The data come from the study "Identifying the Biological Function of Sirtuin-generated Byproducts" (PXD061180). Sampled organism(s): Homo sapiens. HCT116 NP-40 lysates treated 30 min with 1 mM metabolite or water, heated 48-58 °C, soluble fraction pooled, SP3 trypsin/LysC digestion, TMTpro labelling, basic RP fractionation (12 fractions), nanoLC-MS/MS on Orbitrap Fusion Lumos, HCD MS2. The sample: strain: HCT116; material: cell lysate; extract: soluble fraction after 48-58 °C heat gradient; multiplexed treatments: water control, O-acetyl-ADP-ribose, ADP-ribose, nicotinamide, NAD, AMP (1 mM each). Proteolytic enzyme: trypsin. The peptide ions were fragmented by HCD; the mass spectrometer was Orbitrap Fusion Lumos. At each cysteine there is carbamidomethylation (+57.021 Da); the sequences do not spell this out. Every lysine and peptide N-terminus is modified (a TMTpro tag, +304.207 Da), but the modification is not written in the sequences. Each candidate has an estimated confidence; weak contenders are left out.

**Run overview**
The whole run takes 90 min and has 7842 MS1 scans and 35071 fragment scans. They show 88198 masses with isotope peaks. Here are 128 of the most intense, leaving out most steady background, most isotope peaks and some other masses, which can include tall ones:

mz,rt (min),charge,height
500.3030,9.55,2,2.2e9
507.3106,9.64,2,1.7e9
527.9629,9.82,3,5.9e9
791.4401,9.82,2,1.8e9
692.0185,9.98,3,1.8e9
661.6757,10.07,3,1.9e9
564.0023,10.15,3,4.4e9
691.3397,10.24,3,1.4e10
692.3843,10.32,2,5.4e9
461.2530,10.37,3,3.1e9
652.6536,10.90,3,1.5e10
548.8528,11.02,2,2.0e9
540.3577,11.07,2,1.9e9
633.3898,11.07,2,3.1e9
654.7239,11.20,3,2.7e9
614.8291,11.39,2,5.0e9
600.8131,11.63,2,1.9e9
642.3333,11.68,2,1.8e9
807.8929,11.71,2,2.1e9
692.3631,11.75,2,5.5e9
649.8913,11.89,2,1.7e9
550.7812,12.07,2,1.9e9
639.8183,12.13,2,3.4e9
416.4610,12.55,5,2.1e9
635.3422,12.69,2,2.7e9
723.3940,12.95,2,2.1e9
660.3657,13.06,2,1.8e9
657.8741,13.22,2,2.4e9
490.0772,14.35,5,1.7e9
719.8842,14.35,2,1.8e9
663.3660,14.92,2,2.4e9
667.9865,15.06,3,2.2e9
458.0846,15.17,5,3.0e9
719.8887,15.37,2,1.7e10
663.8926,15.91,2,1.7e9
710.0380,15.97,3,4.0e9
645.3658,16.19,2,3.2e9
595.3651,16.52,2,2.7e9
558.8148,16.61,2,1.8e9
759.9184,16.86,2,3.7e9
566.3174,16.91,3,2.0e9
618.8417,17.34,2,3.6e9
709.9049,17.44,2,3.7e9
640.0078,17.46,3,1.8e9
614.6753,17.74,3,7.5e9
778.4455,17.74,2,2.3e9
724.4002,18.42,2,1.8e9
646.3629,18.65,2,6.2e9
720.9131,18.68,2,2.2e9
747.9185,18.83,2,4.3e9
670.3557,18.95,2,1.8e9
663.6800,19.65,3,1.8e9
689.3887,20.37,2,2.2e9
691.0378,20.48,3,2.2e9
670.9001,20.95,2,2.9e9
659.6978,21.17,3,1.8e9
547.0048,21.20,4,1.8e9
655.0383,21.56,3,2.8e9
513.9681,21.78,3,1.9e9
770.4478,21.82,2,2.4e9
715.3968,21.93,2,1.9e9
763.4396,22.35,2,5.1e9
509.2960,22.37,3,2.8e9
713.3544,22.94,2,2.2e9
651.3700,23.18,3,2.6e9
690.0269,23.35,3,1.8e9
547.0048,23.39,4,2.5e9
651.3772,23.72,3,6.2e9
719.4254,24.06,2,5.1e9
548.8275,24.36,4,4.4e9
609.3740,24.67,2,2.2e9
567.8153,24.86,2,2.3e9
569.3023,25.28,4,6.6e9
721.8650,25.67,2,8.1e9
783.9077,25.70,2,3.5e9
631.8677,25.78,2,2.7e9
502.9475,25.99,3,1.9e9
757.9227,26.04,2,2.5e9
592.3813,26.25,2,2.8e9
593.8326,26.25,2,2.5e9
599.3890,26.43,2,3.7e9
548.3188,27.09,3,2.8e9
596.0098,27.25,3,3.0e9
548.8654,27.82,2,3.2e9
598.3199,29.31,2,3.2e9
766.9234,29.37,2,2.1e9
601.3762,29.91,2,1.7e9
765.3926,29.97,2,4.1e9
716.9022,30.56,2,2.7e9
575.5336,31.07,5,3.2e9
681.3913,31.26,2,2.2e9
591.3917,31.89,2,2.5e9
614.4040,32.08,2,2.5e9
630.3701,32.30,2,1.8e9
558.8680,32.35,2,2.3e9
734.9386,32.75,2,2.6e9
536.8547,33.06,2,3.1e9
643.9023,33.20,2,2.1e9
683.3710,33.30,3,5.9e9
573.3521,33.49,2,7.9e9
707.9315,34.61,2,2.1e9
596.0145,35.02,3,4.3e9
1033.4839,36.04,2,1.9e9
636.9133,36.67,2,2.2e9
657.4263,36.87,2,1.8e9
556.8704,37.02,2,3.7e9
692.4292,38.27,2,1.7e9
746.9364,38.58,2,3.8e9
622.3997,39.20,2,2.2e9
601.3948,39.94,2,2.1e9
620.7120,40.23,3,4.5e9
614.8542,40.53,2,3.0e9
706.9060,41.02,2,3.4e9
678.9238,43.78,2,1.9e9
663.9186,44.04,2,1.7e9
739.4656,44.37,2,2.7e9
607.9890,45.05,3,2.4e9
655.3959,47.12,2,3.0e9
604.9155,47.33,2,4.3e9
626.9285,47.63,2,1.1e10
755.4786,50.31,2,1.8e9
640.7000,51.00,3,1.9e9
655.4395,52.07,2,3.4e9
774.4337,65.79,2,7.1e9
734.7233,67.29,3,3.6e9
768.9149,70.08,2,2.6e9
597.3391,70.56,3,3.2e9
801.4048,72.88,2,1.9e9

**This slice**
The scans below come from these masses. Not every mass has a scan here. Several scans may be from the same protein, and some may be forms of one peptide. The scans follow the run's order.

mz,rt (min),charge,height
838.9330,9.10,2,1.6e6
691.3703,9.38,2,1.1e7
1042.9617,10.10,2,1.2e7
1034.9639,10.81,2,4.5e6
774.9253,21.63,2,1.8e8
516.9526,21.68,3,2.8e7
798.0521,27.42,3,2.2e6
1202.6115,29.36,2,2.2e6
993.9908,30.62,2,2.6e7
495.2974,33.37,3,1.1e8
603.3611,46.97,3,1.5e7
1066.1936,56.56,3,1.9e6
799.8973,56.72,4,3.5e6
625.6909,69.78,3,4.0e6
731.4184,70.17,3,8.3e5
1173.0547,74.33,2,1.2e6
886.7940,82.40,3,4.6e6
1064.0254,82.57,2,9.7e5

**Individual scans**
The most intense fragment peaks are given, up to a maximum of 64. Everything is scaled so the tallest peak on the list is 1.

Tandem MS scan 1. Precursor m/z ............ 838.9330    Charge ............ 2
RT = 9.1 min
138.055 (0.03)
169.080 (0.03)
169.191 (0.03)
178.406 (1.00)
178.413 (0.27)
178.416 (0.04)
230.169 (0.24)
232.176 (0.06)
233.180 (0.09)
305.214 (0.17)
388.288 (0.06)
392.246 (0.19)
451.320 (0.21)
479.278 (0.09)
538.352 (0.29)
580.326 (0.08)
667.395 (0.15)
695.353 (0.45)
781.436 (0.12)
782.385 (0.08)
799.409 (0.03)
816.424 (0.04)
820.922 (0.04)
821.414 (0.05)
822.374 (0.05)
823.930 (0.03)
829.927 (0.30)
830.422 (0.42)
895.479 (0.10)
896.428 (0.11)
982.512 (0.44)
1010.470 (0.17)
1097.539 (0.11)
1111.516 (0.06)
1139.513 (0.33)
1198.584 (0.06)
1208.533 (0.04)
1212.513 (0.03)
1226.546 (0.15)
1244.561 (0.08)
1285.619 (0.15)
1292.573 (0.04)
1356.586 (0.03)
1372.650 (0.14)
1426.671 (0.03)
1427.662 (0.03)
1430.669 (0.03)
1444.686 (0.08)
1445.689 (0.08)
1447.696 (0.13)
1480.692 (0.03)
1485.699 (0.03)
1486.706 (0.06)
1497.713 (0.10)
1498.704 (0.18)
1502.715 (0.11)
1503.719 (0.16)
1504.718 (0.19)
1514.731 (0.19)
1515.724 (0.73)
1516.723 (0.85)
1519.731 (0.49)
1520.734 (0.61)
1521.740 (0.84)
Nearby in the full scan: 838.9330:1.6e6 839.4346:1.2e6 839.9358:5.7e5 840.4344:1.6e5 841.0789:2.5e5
Candidate: SSTDSNNESK - high
Assignments:
- cleaved tag, 305.214
- b1, 392.246
- y1, 451.320
- b2, 479.278
- y2, 538.352
- b3, 580.326
- y3, 667.395
- b4, 695.353
- y4, 781.436
- b5, 782.385
- p-H2O++, 829.927
- p-NH3++, 830.422
- y5, 895.479
- b6, 896.428
- y6, 982.512
- b7, 1010.470
- y7, 1097.539
- a8, 1111.516
- b8, 1139.513
- y8, 1198.584
- b9-H2O, 1208.533
- b9, 1226.546
- y9, 1285.619

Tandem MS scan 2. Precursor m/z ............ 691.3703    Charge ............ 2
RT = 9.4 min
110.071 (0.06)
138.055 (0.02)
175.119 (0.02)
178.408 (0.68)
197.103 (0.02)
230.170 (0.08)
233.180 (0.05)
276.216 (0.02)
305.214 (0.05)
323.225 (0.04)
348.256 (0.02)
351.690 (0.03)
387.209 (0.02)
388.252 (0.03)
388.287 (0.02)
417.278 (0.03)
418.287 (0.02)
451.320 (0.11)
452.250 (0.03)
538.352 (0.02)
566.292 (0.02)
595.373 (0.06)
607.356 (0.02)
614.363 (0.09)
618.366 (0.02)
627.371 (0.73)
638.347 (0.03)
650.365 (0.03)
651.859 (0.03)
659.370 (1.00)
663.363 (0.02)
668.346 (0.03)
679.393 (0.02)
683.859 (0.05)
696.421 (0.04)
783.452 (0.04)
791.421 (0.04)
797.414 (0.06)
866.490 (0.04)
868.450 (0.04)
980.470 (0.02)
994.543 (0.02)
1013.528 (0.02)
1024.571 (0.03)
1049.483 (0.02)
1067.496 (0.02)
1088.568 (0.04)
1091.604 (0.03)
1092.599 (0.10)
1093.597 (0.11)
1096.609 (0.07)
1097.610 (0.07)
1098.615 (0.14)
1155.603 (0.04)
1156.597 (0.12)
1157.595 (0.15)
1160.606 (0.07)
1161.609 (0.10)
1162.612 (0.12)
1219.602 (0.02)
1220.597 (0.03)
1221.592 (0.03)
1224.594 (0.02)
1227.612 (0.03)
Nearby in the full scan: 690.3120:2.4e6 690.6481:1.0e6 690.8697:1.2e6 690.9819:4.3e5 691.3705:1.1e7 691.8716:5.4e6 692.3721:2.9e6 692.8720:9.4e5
Candidate: M(ox)M(ox)STGSK - fairly high
Assignments:
- cleaved tag, 305.214
- y1, 451.320
- b1, 452.250
- y2, 538.352
- y3, 595.373
- p-CH4SO++, 659.370
- y4-NH3, 679.393
- y4, 696.421
- y5, 783.452
- y6-CH4SO, 866.490

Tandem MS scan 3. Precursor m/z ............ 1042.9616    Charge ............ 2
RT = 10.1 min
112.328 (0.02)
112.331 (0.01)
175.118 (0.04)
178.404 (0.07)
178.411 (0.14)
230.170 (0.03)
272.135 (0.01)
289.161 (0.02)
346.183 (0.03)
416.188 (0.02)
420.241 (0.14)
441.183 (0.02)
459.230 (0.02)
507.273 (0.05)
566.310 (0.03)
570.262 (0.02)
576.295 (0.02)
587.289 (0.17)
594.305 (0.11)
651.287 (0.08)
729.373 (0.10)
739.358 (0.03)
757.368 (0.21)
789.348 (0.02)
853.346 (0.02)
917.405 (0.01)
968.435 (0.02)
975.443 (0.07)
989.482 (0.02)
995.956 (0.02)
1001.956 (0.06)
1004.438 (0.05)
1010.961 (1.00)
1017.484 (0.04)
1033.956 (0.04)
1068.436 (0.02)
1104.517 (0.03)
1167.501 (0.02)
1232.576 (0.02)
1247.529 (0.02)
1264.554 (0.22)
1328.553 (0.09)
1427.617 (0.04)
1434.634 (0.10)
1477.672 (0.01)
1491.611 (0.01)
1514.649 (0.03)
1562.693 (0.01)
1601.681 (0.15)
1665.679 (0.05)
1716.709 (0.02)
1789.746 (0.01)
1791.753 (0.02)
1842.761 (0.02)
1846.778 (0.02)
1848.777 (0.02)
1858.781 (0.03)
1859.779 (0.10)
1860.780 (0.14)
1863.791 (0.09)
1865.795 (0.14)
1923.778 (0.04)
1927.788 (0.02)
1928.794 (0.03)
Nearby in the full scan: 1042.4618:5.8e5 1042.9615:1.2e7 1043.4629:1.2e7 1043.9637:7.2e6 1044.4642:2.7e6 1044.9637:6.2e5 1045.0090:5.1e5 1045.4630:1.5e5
Candidate: DSSYPYSQSDQSM(ox)NR - high
Assignments:
- y1, 175.118
- y2-NH3, 272.135
- y2, 289.161
- b1, 420.241
- y4-CH4SO, 459.230
- b2, 507.273
- a3, 566.310
- b3-H2O, 576.295
- y5-CH4SO, 587.289
- b3, 594.305
- y5, 651.287
- a4, 729.373
- b4-H2O, 739.358
- b4, 757.368
- y7-CH4SO, 789.348
- y7, 853.346
- y8-CH4SO, 917.405
- y9-CH4SO, 1004.438
- p-CH4SO++, 1010.961
- b6, 1017.484
- p-H2O++, 1033.956
- y9, 1068.436
- b7, 1104.517
- y10-CH4SO, 1167.501
- b8, 1232.576
- y11-CH4SO, 1264.554
- y11, 1328.553
- y12-CH4SO, 1427.617
- b10, 1434.634
- y12, 1491.611
- y13-CH4SO, 1514.649
- b11, 1562.693
- y14-CH4SO, 1601.681
- y14, 1665.679

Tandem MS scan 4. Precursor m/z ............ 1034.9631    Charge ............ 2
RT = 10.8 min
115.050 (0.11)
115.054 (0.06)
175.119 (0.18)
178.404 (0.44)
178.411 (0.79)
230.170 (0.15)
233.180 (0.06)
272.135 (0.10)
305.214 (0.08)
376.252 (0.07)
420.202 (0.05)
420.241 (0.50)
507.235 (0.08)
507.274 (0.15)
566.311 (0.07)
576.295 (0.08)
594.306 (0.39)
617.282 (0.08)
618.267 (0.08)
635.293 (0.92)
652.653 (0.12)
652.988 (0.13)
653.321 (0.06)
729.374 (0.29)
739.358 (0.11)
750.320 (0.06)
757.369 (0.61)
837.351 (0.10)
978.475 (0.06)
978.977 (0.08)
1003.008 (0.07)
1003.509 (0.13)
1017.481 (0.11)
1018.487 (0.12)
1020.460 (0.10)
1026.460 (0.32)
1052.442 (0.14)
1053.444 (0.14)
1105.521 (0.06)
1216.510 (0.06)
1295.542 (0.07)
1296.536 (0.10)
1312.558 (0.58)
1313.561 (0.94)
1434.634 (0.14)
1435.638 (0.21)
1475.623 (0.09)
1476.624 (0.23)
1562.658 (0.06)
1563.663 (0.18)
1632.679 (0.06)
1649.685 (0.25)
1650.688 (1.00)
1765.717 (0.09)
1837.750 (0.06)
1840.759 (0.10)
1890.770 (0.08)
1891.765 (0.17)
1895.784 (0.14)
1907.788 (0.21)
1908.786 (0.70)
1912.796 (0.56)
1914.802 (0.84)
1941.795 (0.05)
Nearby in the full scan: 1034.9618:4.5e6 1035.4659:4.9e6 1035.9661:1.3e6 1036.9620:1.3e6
Compared with scan 3, this peptide measures about 16.00 Da lighter. The peaks in common include that scan's b1, b2, b3, b4, b6, b10 and y1. Shifted by that mass: that scan's y5 to 635.293, y7 to 837.351, y9 to 1052.442, y11 to 1312.558, y12 to 1475.623.
Candidate: DSSYPYSQSDQSMNR - high
Assignments:
- y1, 175.119
- y2-NH3, 272.135
- cleaved tag, 305.214
- y3, 420.202
- b1, 420.241
- y4, 507.235
- b2, 507.274
- a3, 566.311
- b3-H2O, 576.295
- b3, 594.306
- y5-H2O, 617.282
- y5-NH3, 618.267
- y5, 635.293
- a4, 729.374
- b4-H2O, 739.358
- y6, 750.320
- b4, 757.369
- y7, 837.351
- b6, 1017.481
- b6 isotope, 1018.487
- p-NH3++, 1026.460
- y9, 1052.442
- y9 isotope, 1053.444
- y11-NH3, 1295.542
- y11-NH3 isotope, 1296.536
- y11, 1312.558
- b10, 1434.634
- b10 isotope, 1435.638
- y12, 1475.623
- y13, 1562.658
- y14, 1649.685

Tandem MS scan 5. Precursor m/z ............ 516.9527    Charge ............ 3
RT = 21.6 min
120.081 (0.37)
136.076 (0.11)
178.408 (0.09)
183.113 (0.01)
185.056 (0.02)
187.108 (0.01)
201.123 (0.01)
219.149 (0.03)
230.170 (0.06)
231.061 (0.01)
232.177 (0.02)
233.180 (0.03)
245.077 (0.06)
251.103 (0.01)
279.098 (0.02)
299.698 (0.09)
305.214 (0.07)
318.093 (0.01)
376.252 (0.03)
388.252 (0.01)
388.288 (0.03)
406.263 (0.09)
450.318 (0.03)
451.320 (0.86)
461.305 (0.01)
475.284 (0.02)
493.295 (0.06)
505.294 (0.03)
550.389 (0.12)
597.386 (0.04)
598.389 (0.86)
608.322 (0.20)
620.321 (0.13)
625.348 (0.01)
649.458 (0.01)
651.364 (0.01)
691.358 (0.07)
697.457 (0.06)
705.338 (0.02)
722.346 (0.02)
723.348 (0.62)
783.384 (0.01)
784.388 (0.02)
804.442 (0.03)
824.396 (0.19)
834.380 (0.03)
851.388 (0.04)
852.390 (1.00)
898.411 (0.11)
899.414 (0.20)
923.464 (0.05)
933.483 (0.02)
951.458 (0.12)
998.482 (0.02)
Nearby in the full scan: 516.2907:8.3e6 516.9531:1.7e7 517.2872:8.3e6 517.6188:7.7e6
Candidate: TSDDEVFK - high
Assignments:
- immonium F, 120.081
- int DD, 231.061
- int DE, 245.077
- y2++, 299.698
- cleaved tag, 305.214
- int SDD, 318.093
- b1, 406.263
- y1, 451.320
- b2-H2O, 475.284
- b2, 493.295
- y2, 598.389
- b3, 608.322
- y3, 697.457
- b4-H2O, 705.338
- b4, 723.348
- a5, 824.396
- b5-H2O, 834.380
- b5, 852.390
- a6, 923.464
- b6, 951.458

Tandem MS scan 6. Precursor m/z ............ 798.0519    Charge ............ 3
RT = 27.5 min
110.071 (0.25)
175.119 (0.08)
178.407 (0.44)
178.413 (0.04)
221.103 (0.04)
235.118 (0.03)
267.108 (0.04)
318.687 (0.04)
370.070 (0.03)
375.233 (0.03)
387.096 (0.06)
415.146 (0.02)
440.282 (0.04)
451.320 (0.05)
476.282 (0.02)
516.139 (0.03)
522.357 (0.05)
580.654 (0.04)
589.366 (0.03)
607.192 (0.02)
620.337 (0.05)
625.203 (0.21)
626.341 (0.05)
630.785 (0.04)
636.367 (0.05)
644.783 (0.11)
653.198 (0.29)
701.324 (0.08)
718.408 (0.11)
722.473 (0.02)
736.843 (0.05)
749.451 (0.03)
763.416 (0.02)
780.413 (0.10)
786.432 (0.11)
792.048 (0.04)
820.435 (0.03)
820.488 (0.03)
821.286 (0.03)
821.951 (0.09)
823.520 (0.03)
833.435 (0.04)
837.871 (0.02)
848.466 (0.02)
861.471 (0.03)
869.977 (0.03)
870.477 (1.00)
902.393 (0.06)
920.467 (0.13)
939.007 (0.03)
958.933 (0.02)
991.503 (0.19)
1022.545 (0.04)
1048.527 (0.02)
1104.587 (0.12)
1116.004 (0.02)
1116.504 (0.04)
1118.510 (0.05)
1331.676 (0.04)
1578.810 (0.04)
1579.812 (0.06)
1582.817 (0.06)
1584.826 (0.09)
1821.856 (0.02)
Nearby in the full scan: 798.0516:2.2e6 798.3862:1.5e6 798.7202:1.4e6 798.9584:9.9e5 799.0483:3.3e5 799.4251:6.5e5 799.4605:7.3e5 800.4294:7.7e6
Candidate: CN(-nh3)EEHPAYLASDEITTVR - medium
Assignments:
- immonium H, 110.071
- y1, 175.119
- y3, 375.233
- y4, 476.282
- y5, 589.366
- b8++, 644.783
- b9++, 701.324
- y6, 718.408
- b10++, 736.843
- p-H2O+++, 792.048
- y7, 833.435
- b12++, 837.871
- b13++, 902.393
- y8, 920.467
- b14++, 958.933
- y9, 991.503
- y10, 1104.587

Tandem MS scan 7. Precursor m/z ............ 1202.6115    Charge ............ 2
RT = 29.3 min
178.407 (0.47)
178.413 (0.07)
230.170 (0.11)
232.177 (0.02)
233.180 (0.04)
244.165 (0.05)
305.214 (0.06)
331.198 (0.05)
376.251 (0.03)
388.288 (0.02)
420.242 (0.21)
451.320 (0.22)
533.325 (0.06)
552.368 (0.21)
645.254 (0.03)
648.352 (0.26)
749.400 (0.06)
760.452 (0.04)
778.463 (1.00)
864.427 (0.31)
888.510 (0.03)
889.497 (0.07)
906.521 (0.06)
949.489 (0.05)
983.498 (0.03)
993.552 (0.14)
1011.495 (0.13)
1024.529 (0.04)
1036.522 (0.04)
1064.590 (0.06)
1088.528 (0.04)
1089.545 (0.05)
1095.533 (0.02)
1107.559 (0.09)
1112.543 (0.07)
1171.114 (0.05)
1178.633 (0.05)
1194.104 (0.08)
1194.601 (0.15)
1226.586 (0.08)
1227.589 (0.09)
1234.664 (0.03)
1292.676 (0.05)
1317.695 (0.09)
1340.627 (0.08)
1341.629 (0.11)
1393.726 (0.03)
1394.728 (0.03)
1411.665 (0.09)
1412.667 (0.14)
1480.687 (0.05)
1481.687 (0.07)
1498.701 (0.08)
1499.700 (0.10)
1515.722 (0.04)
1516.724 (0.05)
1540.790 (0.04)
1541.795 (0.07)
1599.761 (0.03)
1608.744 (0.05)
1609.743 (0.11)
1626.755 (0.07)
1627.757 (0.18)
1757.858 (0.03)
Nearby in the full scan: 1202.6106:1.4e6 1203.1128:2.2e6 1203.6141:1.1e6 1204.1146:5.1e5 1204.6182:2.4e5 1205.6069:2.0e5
Candidate: DLDTDFTNNASQPETK - high
Assignments:
- cleaved tag, 305.214
- b1, 420.242
- y1, 451.320
- b2, 533.325
- y2, 552.368
- b3, 648.352
- b4, 749.400
- y4-H2O, 760.452
- y4, 778.463
- b5, 864.427
- y5-H2O, 888.510
- y5-NH3, 889.497
- y5, 906.521
- a6, 983.498
- y6, 993.552
- b6, 1011.495
- y7, 1064.590
- b7, 1112.543
- y8, 1178.633
- p-NH3++, 1194.104
- p-NH3++ isotope, 1194.601
- b8, 1226.586
- b8 isotope, 1227.589
- y9, 1292.676
- b9, 1340.627
- b9 isotope, 1341.629
- y10, 1393.726
- y10 isotope, 1394.728
- b10, 1411.665
- b10 isotope, 1412.667
- b11-H2O, 1480.687
- b11-H2O isotope, 1481.687
- b11, 1498.701
- b11 isotope, 1499.700
- y11, 1540.790
- b12-H2O, 1608.744
- b12-NH3, 1609.743
- b12, 1626.755

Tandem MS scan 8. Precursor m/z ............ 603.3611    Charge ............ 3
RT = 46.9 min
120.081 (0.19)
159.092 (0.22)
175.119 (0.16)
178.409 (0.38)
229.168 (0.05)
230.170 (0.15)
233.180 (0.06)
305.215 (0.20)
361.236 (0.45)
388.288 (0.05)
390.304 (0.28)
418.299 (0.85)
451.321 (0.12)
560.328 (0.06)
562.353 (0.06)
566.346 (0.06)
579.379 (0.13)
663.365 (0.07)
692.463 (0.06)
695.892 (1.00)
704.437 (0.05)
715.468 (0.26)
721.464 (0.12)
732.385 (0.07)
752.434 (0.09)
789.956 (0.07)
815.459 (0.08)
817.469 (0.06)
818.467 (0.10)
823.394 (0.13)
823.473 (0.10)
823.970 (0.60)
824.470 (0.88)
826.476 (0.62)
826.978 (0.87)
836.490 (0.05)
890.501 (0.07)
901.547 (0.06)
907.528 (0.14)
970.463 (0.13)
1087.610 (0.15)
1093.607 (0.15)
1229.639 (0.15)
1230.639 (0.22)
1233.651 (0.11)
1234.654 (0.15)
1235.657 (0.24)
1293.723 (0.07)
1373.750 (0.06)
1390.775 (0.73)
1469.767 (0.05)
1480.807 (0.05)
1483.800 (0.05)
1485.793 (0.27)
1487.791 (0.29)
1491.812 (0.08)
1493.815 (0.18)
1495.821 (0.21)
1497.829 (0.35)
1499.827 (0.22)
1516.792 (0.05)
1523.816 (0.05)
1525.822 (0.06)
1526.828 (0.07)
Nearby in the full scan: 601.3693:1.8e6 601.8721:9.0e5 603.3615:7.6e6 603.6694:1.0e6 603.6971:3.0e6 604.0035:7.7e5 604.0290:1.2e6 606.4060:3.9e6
Candidate: LPSLWADNKR - high
Assignments:
- immonium W, 159.092
- y1, 175.119
- cleaved tag, 305.215
- y3++, 361.236
- a1, 390.304
- b1, 418.299
- y9++, 695.892
- y3-NH3, 704.437
- b4, 715.468
- y3, 721.464
- y4, 836.490
- y5-NH3, 890.501
- b5, 901.547
- y5, 907.528
- b7, 1087.610
- y6, 1093.607
- y8, 1293.723
- y9-NH3, 1373.750
- y9, 1390.775

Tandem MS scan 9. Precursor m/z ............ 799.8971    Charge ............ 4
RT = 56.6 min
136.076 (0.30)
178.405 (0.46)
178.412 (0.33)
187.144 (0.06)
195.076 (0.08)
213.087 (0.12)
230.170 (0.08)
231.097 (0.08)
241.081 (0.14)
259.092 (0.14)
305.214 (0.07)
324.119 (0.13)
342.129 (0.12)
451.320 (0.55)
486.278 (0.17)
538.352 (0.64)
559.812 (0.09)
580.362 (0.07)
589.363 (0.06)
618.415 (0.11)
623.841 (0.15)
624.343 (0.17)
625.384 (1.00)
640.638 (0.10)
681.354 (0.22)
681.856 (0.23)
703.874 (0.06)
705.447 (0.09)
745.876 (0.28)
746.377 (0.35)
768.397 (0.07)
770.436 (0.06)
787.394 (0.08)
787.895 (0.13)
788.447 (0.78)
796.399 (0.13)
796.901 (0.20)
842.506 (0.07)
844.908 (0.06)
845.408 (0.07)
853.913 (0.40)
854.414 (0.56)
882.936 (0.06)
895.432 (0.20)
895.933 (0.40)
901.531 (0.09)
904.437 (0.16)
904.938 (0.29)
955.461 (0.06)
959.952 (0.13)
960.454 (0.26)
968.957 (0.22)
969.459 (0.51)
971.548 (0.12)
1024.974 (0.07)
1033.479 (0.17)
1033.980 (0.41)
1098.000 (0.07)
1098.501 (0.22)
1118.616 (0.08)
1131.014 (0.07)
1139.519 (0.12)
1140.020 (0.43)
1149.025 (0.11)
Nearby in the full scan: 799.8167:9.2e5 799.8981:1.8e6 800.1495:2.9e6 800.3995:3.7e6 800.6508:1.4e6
Candidate: SLLSHEFQDETDTEEETLYSSK - high
Assignments:
- immonium Y, 136.076
- int ET-H2O, 213.087
- int ET, 231.097
- int EE-H2O, 241.081
- int EE, 259.092
- cleaved tag, 305.214
- y1, 451.320
- b6++, 486.278
- y2, 538.352
- b7++, 559.812
- b3, 618.415
- b8++, 623.841
- b8++ isotope, 624.343
- y3, 625.384
- b9++, 681.354
- b9++ isotope, 681.856
- b4, 705.447
- b10++, 745.876
- b10++ isotope, 746.377
- y4-H2O, 770.436
- b11-H2O++, 787.394
- b11-H2O++ isotope, 787.895
- y4, 788.447
- b11++, 796.399
- b11++ isotope, 796.901
- b5, 842.506
- b12-H2O++, 844.908
- b12-H2O++ isotope, 845.408
- b12++, 853.913
- b12++ isotope, 854.414
- b13-H2O++, 895.432
- b13-H2O++ isotope, 895.933
- y5, 901.531
- b13++, 904.437
- b13++ isotope, 904.938
- b14-H2O++, 959.952
- b14-NH3++, 960.454
- b14++, 968.957
- b6, 971.548
- b15-NH3++, 1024.974
- b15++, 1033.479
- b16++, 1098.000
- b7, 1118.616
- b17-H2O++, 1139.519
- b17-NH3++, 1140.020

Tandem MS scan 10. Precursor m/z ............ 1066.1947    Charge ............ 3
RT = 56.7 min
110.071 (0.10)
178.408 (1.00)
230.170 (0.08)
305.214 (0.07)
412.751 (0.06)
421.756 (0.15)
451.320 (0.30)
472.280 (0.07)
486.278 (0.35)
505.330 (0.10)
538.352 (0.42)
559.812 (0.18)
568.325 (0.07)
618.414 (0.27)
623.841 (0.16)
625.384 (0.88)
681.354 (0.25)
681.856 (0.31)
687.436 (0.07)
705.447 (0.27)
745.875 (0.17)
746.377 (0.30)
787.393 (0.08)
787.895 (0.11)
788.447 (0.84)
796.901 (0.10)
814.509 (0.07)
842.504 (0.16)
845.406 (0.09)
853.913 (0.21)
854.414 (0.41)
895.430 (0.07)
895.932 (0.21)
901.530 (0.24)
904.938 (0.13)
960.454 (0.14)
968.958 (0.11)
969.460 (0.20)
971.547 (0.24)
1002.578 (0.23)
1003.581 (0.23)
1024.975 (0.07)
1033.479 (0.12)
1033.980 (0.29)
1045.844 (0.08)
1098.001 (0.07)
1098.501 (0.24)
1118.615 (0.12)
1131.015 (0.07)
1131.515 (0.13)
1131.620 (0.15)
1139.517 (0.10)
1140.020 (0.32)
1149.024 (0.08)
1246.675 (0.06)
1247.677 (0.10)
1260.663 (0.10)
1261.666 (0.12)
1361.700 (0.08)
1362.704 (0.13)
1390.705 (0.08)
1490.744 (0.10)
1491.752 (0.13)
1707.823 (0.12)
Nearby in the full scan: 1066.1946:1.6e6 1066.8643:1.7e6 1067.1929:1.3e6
Same neutral mass as scan 9, at another charge and at about the same time. The peaks in common include that scan's b14++, b15++, b16++, y1, y2, y3, y4 and y5.
Candidate: SLLSHEFQDETDTEEETLYSSK - high
Assignments:
- immonium H, 110.071
- cleaved tag, 305.214
- b5-H2O++, 412.751
- b5++, 421.756
- y1, 451.320
- b6++, 486.278
- b2, 505.330
- y2, 538.352
- b7++, 559.812
- b3, 618.414
- b8++, 623.841
- y3, 625.384
- b9++, 681.354
- b9++ isotope, 681.856
- b4-H2O, 687.436
- b4, 705.447
- b10++, 745.875
- b10++ isotope, 746.377
- b11-H2O++, 787.393
- b11-H2O++ isotope, 787.895
- y4, 788.447
- a5, 814.509
- b5, 842.504
- b12-NH3++, 845.406
- b12++, 853.913
- b12++ isotope, 854.414
- b13-H2O++, 895.430
- y5, 901.530
- b14++, 968.958
- b14++ isotope, 969.460
- b6, 971.547
- y6, 1002.578
- y6 isotope, 1003.581
- b15-NH3++, 1024.975
- b15++, 1033.479
- b15++ isotope, 1033.980
- b16++, 1098.001
- b7, 1118.615
- y7, 1131.620
- b17-H2O++, 1139.517
- b17-NH3++, 1140.020
- b8, 1246.675
- y8, 1260.663
- y8 isotope, 1261.666
- b9, 1361.700
- b9 isotope, 1362.704
- b10, 1490.744
- b10 isotope, 1491.752

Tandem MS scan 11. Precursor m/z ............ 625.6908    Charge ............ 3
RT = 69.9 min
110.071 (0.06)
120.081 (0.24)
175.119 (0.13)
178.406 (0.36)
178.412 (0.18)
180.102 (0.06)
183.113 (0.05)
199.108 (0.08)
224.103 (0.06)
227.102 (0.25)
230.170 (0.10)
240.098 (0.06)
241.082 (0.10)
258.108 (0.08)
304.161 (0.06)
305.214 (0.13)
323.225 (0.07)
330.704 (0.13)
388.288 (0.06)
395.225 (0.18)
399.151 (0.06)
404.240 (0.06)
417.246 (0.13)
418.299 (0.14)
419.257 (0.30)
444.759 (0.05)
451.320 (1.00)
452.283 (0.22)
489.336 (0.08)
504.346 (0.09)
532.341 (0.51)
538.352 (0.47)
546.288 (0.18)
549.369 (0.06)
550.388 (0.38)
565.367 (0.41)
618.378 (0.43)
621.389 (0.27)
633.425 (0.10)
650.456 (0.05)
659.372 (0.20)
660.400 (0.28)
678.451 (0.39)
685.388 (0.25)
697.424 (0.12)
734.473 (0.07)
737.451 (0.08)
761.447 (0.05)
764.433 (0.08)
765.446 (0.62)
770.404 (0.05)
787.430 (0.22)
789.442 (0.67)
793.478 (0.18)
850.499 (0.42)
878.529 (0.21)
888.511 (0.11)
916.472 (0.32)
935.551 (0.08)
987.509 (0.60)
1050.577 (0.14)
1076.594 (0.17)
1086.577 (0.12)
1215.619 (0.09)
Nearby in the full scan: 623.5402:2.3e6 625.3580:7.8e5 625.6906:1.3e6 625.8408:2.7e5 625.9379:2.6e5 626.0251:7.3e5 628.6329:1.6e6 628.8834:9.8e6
Candidate: LAEFLGDQM(ox)VK - high
Assignments:
- immonium F, 120.081
- cleaved tag, 305.214
- b1, 418.299
- y1, 451.320
- b2, 489.336
- y2, 550.388
- b3, 618.378
- y3-CH4SO, 633.425
- y3, 697.424
- a4, 737.451
- b4, 765.446
- b5, 878.529
- b6, 935.551
- b7, 1050.577

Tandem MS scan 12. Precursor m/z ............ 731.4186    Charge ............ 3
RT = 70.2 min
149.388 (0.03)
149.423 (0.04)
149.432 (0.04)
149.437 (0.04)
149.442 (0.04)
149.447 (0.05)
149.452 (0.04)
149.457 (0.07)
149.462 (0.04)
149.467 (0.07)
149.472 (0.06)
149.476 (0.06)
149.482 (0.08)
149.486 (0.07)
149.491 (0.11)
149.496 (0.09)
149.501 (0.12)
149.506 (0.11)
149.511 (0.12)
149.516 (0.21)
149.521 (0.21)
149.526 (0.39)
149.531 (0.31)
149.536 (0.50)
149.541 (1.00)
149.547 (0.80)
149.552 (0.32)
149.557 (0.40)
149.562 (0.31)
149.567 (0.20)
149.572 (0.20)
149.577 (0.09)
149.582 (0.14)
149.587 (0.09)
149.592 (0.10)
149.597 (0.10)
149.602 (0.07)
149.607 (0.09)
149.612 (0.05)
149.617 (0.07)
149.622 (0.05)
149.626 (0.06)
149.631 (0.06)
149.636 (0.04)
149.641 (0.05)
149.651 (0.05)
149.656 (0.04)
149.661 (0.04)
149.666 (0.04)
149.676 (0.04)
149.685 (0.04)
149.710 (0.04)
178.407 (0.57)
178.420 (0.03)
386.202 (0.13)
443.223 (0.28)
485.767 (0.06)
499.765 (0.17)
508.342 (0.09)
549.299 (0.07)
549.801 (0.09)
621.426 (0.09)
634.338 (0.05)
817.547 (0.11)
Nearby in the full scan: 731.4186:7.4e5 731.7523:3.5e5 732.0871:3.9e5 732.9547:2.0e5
Candidate: AEEHNIVFMPVIGK - fairly high
Assignments:
- b4++, 386.202
- b5++, 443.223
- b6++, 499.765
- y2, 508.342
- b7++, 549.299
- b7++ isotope, 549.801
- y3, 621.426
- b3, 634.338
- y5, 817.547

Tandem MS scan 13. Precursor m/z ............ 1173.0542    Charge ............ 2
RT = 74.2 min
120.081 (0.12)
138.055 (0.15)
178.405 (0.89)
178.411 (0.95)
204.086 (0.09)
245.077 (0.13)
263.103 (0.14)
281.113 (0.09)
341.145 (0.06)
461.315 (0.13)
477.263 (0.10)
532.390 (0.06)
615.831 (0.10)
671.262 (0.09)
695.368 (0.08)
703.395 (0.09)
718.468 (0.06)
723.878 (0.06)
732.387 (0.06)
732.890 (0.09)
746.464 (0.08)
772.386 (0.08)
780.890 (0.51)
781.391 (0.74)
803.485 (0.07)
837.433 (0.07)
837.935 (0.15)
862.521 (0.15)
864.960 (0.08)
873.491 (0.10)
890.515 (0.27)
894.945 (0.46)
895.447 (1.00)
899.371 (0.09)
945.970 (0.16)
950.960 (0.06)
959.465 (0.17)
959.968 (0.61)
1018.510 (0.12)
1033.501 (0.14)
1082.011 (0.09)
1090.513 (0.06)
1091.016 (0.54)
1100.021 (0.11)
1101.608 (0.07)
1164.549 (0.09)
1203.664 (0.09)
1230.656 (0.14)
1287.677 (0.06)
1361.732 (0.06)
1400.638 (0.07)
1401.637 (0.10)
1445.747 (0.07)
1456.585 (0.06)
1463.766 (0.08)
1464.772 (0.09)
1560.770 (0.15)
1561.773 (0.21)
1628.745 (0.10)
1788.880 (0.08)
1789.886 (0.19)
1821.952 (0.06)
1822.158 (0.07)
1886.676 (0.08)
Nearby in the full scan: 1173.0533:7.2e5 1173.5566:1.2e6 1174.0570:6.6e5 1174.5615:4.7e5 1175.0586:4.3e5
Candidate: RVWGSPGGEGTGDLDEFDF - high
Assignments:
- immonium F, 120.081
- y2-H2O, 263.103
- y2, 281.113
- int PGGE, 341.145
- b1, 461.315
- a2, 532.390
- b9++, 615.831
- a3, 718.468
- b3, 746.464
- b13++, 780.890
- b13++ isotope, 781.391
- b4, 803.485
- b14++, 837.433
- a5, 862.521
- b5-NH3, 873.491
- b5, 890.515
- b15++, 894.945
- b16-NH3++, 950.960
- b16++, 959.465
- b18++, 1090.513
- b8, 1101.608
- p-NH3++, 1164.549
- b9, 1230.656
- b10, 1287.677
- b12, 1445.747
- b13, 1560.770
- b13 isotope, 1561.773
- b15, 1788.880

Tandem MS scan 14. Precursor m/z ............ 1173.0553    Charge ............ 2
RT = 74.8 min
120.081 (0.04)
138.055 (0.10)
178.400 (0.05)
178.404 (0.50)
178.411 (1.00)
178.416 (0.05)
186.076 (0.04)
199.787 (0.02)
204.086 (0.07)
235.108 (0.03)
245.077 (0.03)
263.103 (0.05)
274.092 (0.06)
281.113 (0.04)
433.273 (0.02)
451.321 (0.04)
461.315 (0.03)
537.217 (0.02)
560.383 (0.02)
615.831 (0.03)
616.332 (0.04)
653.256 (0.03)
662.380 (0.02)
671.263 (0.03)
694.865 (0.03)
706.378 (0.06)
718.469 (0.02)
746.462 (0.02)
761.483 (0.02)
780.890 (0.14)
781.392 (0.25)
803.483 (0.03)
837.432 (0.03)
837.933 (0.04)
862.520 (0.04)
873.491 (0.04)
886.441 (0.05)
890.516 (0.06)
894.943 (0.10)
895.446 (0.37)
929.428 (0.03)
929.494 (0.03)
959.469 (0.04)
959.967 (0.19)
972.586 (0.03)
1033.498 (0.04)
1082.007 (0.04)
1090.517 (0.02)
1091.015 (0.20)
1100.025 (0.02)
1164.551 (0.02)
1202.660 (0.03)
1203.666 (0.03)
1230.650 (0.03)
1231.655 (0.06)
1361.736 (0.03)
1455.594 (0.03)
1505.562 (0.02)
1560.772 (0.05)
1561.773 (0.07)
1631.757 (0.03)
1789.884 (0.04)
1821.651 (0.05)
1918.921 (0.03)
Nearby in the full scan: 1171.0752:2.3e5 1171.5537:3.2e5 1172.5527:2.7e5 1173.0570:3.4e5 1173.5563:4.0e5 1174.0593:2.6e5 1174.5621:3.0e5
Same precursor as scan 13. The peaks in common include that scan's b9++, b13, b13++, b14++, b15++, b16++, b18++ and y2.
Candidate: RVWGSPGGEGTGDLDEFDF - high
Assignments:
- immonium F, 120.081
- y2-H2O, 263.103
- y2, 281.113
- b1, 461.315
- b2, 560.383
- b9++, 615.831
- b9++ isotope, 616.332
- b11++, 694.865
- a3, 718.469
- b3, 746.462
- b13++, 780.890
- b13++ isotope, 781.392
- b4, 803.483
- b14++, 837.432
- b14++ isotope, 837.933
- a5, 862.520
- b5-NH3, 873.491
- b5, 890.516
- b15++, 894.943
- b16++, 959.469
- b18-NH3++, 1082.007
- b18++, 1090.517
- p-NH3++, 1164.551
- a9, 1202.660
- a9 isotope, 1203.666
- b9, 1230.650
- y14, 1455.594
- b13, 1560.772
- b13 isotope, 1561.773

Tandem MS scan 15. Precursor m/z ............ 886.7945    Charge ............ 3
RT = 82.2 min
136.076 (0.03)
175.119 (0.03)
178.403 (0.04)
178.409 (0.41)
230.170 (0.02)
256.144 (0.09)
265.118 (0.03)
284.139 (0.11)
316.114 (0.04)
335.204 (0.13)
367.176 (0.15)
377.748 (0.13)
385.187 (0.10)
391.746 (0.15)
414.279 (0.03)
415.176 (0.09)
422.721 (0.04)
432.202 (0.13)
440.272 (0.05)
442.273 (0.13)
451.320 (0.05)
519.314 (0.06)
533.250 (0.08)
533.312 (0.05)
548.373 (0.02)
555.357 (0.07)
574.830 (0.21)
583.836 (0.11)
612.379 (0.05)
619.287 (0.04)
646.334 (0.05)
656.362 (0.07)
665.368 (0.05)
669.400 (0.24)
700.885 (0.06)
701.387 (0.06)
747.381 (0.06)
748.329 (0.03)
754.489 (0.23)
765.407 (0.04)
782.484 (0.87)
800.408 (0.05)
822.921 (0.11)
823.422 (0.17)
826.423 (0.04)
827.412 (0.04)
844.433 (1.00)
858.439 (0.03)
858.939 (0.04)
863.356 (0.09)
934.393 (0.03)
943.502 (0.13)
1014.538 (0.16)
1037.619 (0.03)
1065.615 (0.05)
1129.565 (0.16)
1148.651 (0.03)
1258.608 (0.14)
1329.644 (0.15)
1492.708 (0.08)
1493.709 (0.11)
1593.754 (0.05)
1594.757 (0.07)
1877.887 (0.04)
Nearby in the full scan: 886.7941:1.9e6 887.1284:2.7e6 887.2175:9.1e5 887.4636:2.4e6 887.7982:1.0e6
Candidate: HLGGIPWTYAEDAVPTLTPCR - high
Assignments:
- immonium Y, 136.076
- y1, 175.119
- int PW-CO, 256.144
- int TY, 265.118
- int PW, 284.139
- int AED, 316.114
- b4++, 335.204
- int PWT-H2O, 367.176
- int PWT, 385.187
- b5++, 391.746
- a1, 414.279
- y3-NH3, 415.176
- y7++, 422.721
- y3, 432.202
- b6++, 440.272
- b1, 442.273
- y4, 533.250
- b7++, 533.312
- b2, 555.357
- b8-H2O++, 574.830
- b8++, 583.836
- b3, 612.379
- int PWTYA, 619.287
- y5, 646.334
- b9-H2O++, 656.362
- b9++, 665.368
- b4, 669.400
- b10++, 700.885
- b10++ isotope, 701.387
- y6, 747.381
- int PWTYAE, 748.329
- a5, 754.489
- b11++, 765.407
- b5, 782.484
- b12++, 822.921
- b12++ isotope, 823.422
- y7-H2O, 826.423
- y7-NH3, 827.412
- y7, 844.433
- b13++, 858.439
- b13++ isotope, 858.939
- y8, 943.502
- y9, 1014.538
- a7, 1037.619
- b7, 1065.615
- y10, 1129.565
- b8-H2O, 1148.651
- y11, 1258.608
- y12, 1329.644
- y13, 1492.708
- y13 isotope, 1493.709
- y14, 1593.754
- y14 isotope, 1594.757

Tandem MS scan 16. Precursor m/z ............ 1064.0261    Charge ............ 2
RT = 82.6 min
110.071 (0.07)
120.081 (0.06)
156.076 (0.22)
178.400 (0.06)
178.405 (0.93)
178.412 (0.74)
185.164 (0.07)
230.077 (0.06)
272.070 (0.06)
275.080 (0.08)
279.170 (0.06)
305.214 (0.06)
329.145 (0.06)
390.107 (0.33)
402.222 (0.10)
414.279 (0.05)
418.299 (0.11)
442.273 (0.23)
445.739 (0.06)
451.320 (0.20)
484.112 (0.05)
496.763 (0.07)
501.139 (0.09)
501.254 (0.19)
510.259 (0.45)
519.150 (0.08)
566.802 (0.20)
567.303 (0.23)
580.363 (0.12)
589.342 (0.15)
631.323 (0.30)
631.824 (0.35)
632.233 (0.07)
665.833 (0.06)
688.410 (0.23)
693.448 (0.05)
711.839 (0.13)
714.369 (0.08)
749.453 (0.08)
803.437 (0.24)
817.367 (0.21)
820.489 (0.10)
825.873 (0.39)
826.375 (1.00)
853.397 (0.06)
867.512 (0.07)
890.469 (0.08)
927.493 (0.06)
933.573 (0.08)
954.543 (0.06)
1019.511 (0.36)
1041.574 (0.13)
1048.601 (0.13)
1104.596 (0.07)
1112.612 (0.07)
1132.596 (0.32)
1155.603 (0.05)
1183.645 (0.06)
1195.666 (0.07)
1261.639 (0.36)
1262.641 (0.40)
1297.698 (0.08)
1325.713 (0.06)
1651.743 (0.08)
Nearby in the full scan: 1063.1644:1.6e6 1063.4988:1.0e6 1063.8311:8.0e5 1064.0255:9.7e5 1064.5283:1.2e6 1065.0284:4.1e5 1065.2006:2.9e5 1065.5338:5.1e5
Candidate: HFVDSELECNDVVLF - high
Assignments:
- immonium H, 110.071
- immonium F, 120.081
- y2, 279.170
- cleaved tag, 305.214
- int NDV, 329.145
- int CND, 390.107
- a1, 414.279
- b1, 442.273
- int ECND, 519.150
- b7++, 566.802
- b7++ isotope, 567.303
- b2, 589.342
- b8++, 631.323
- b8++ isotope, 631.824
- b3, 688.410
- b4, 803.437
- b11-NH3++, 817.367
- b11++, 825.873
- b5, 890.469
- b6, 1019.511
- a7, 1104.596
- b7, 1132.596
- b8, 1261.639
- b8 isotope, 1262.641

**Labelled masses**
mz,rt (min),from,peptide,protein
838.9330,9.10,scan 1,SSTDSNNESK,CPD
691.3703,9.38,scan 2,M(ox)M(ox)STGSK,CPD
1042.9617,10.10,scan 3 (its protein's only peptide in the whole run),DSSYPYSQSDQSM(ox)NR,BAG4 (rests on one peptide)
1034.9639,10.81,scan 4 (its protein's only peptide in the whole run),DSSYPYSQSDQSMNR,BAG4 (rests on one peptide)
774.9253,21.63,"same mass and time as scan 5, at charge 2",TSDDEVFK,CPD
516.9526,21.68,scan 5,TSDDEVFK,CPD
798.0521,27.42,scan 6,CN(-nh3)EEHPAYLASDEITTVR (uncertain),"OPA1, if the peptide is right"
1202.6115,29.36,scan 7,DLDTDFTNNASQPETK,CPD
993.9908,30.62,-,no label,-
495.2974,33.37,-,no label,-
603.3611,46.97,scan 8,LPSLWADNKR,CPD
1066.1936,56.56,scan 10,SLLSHEFQDETDTEEETLYSSK,CPD
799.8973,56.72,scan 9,SLLSHEFQDETDTEEETLYSSK,CPD
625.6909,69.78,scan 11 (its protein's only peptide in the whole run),LAEFLGDQM(ox)VK,POLE (rests on one peptide)
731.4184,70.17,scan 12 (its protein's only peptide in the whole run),AEEHNIVFMPVIGK,TFIP11 (rests on one peptide)
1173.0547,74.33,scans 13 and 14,RVWGSPGGEGTGDLDEFDF,OS9
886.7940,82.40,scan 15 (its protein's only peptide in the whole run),HLGGIPWTYAEDAVPTLTPCR,UQCRC1 (rests on one peptide)
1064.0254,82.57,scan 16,HFVDSELECNDVVLF,OPA1

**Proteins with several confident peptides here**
- Scans 1, 2, 5, 7, 8, 9 and 10: 6 peptides of Carboxypeptidase D (CPD, O75976). These scans cover residues 282-289, 873-882, 1062-1077, 1193-1202, 1350-1356 and 1358-1379 of its 1380 residues.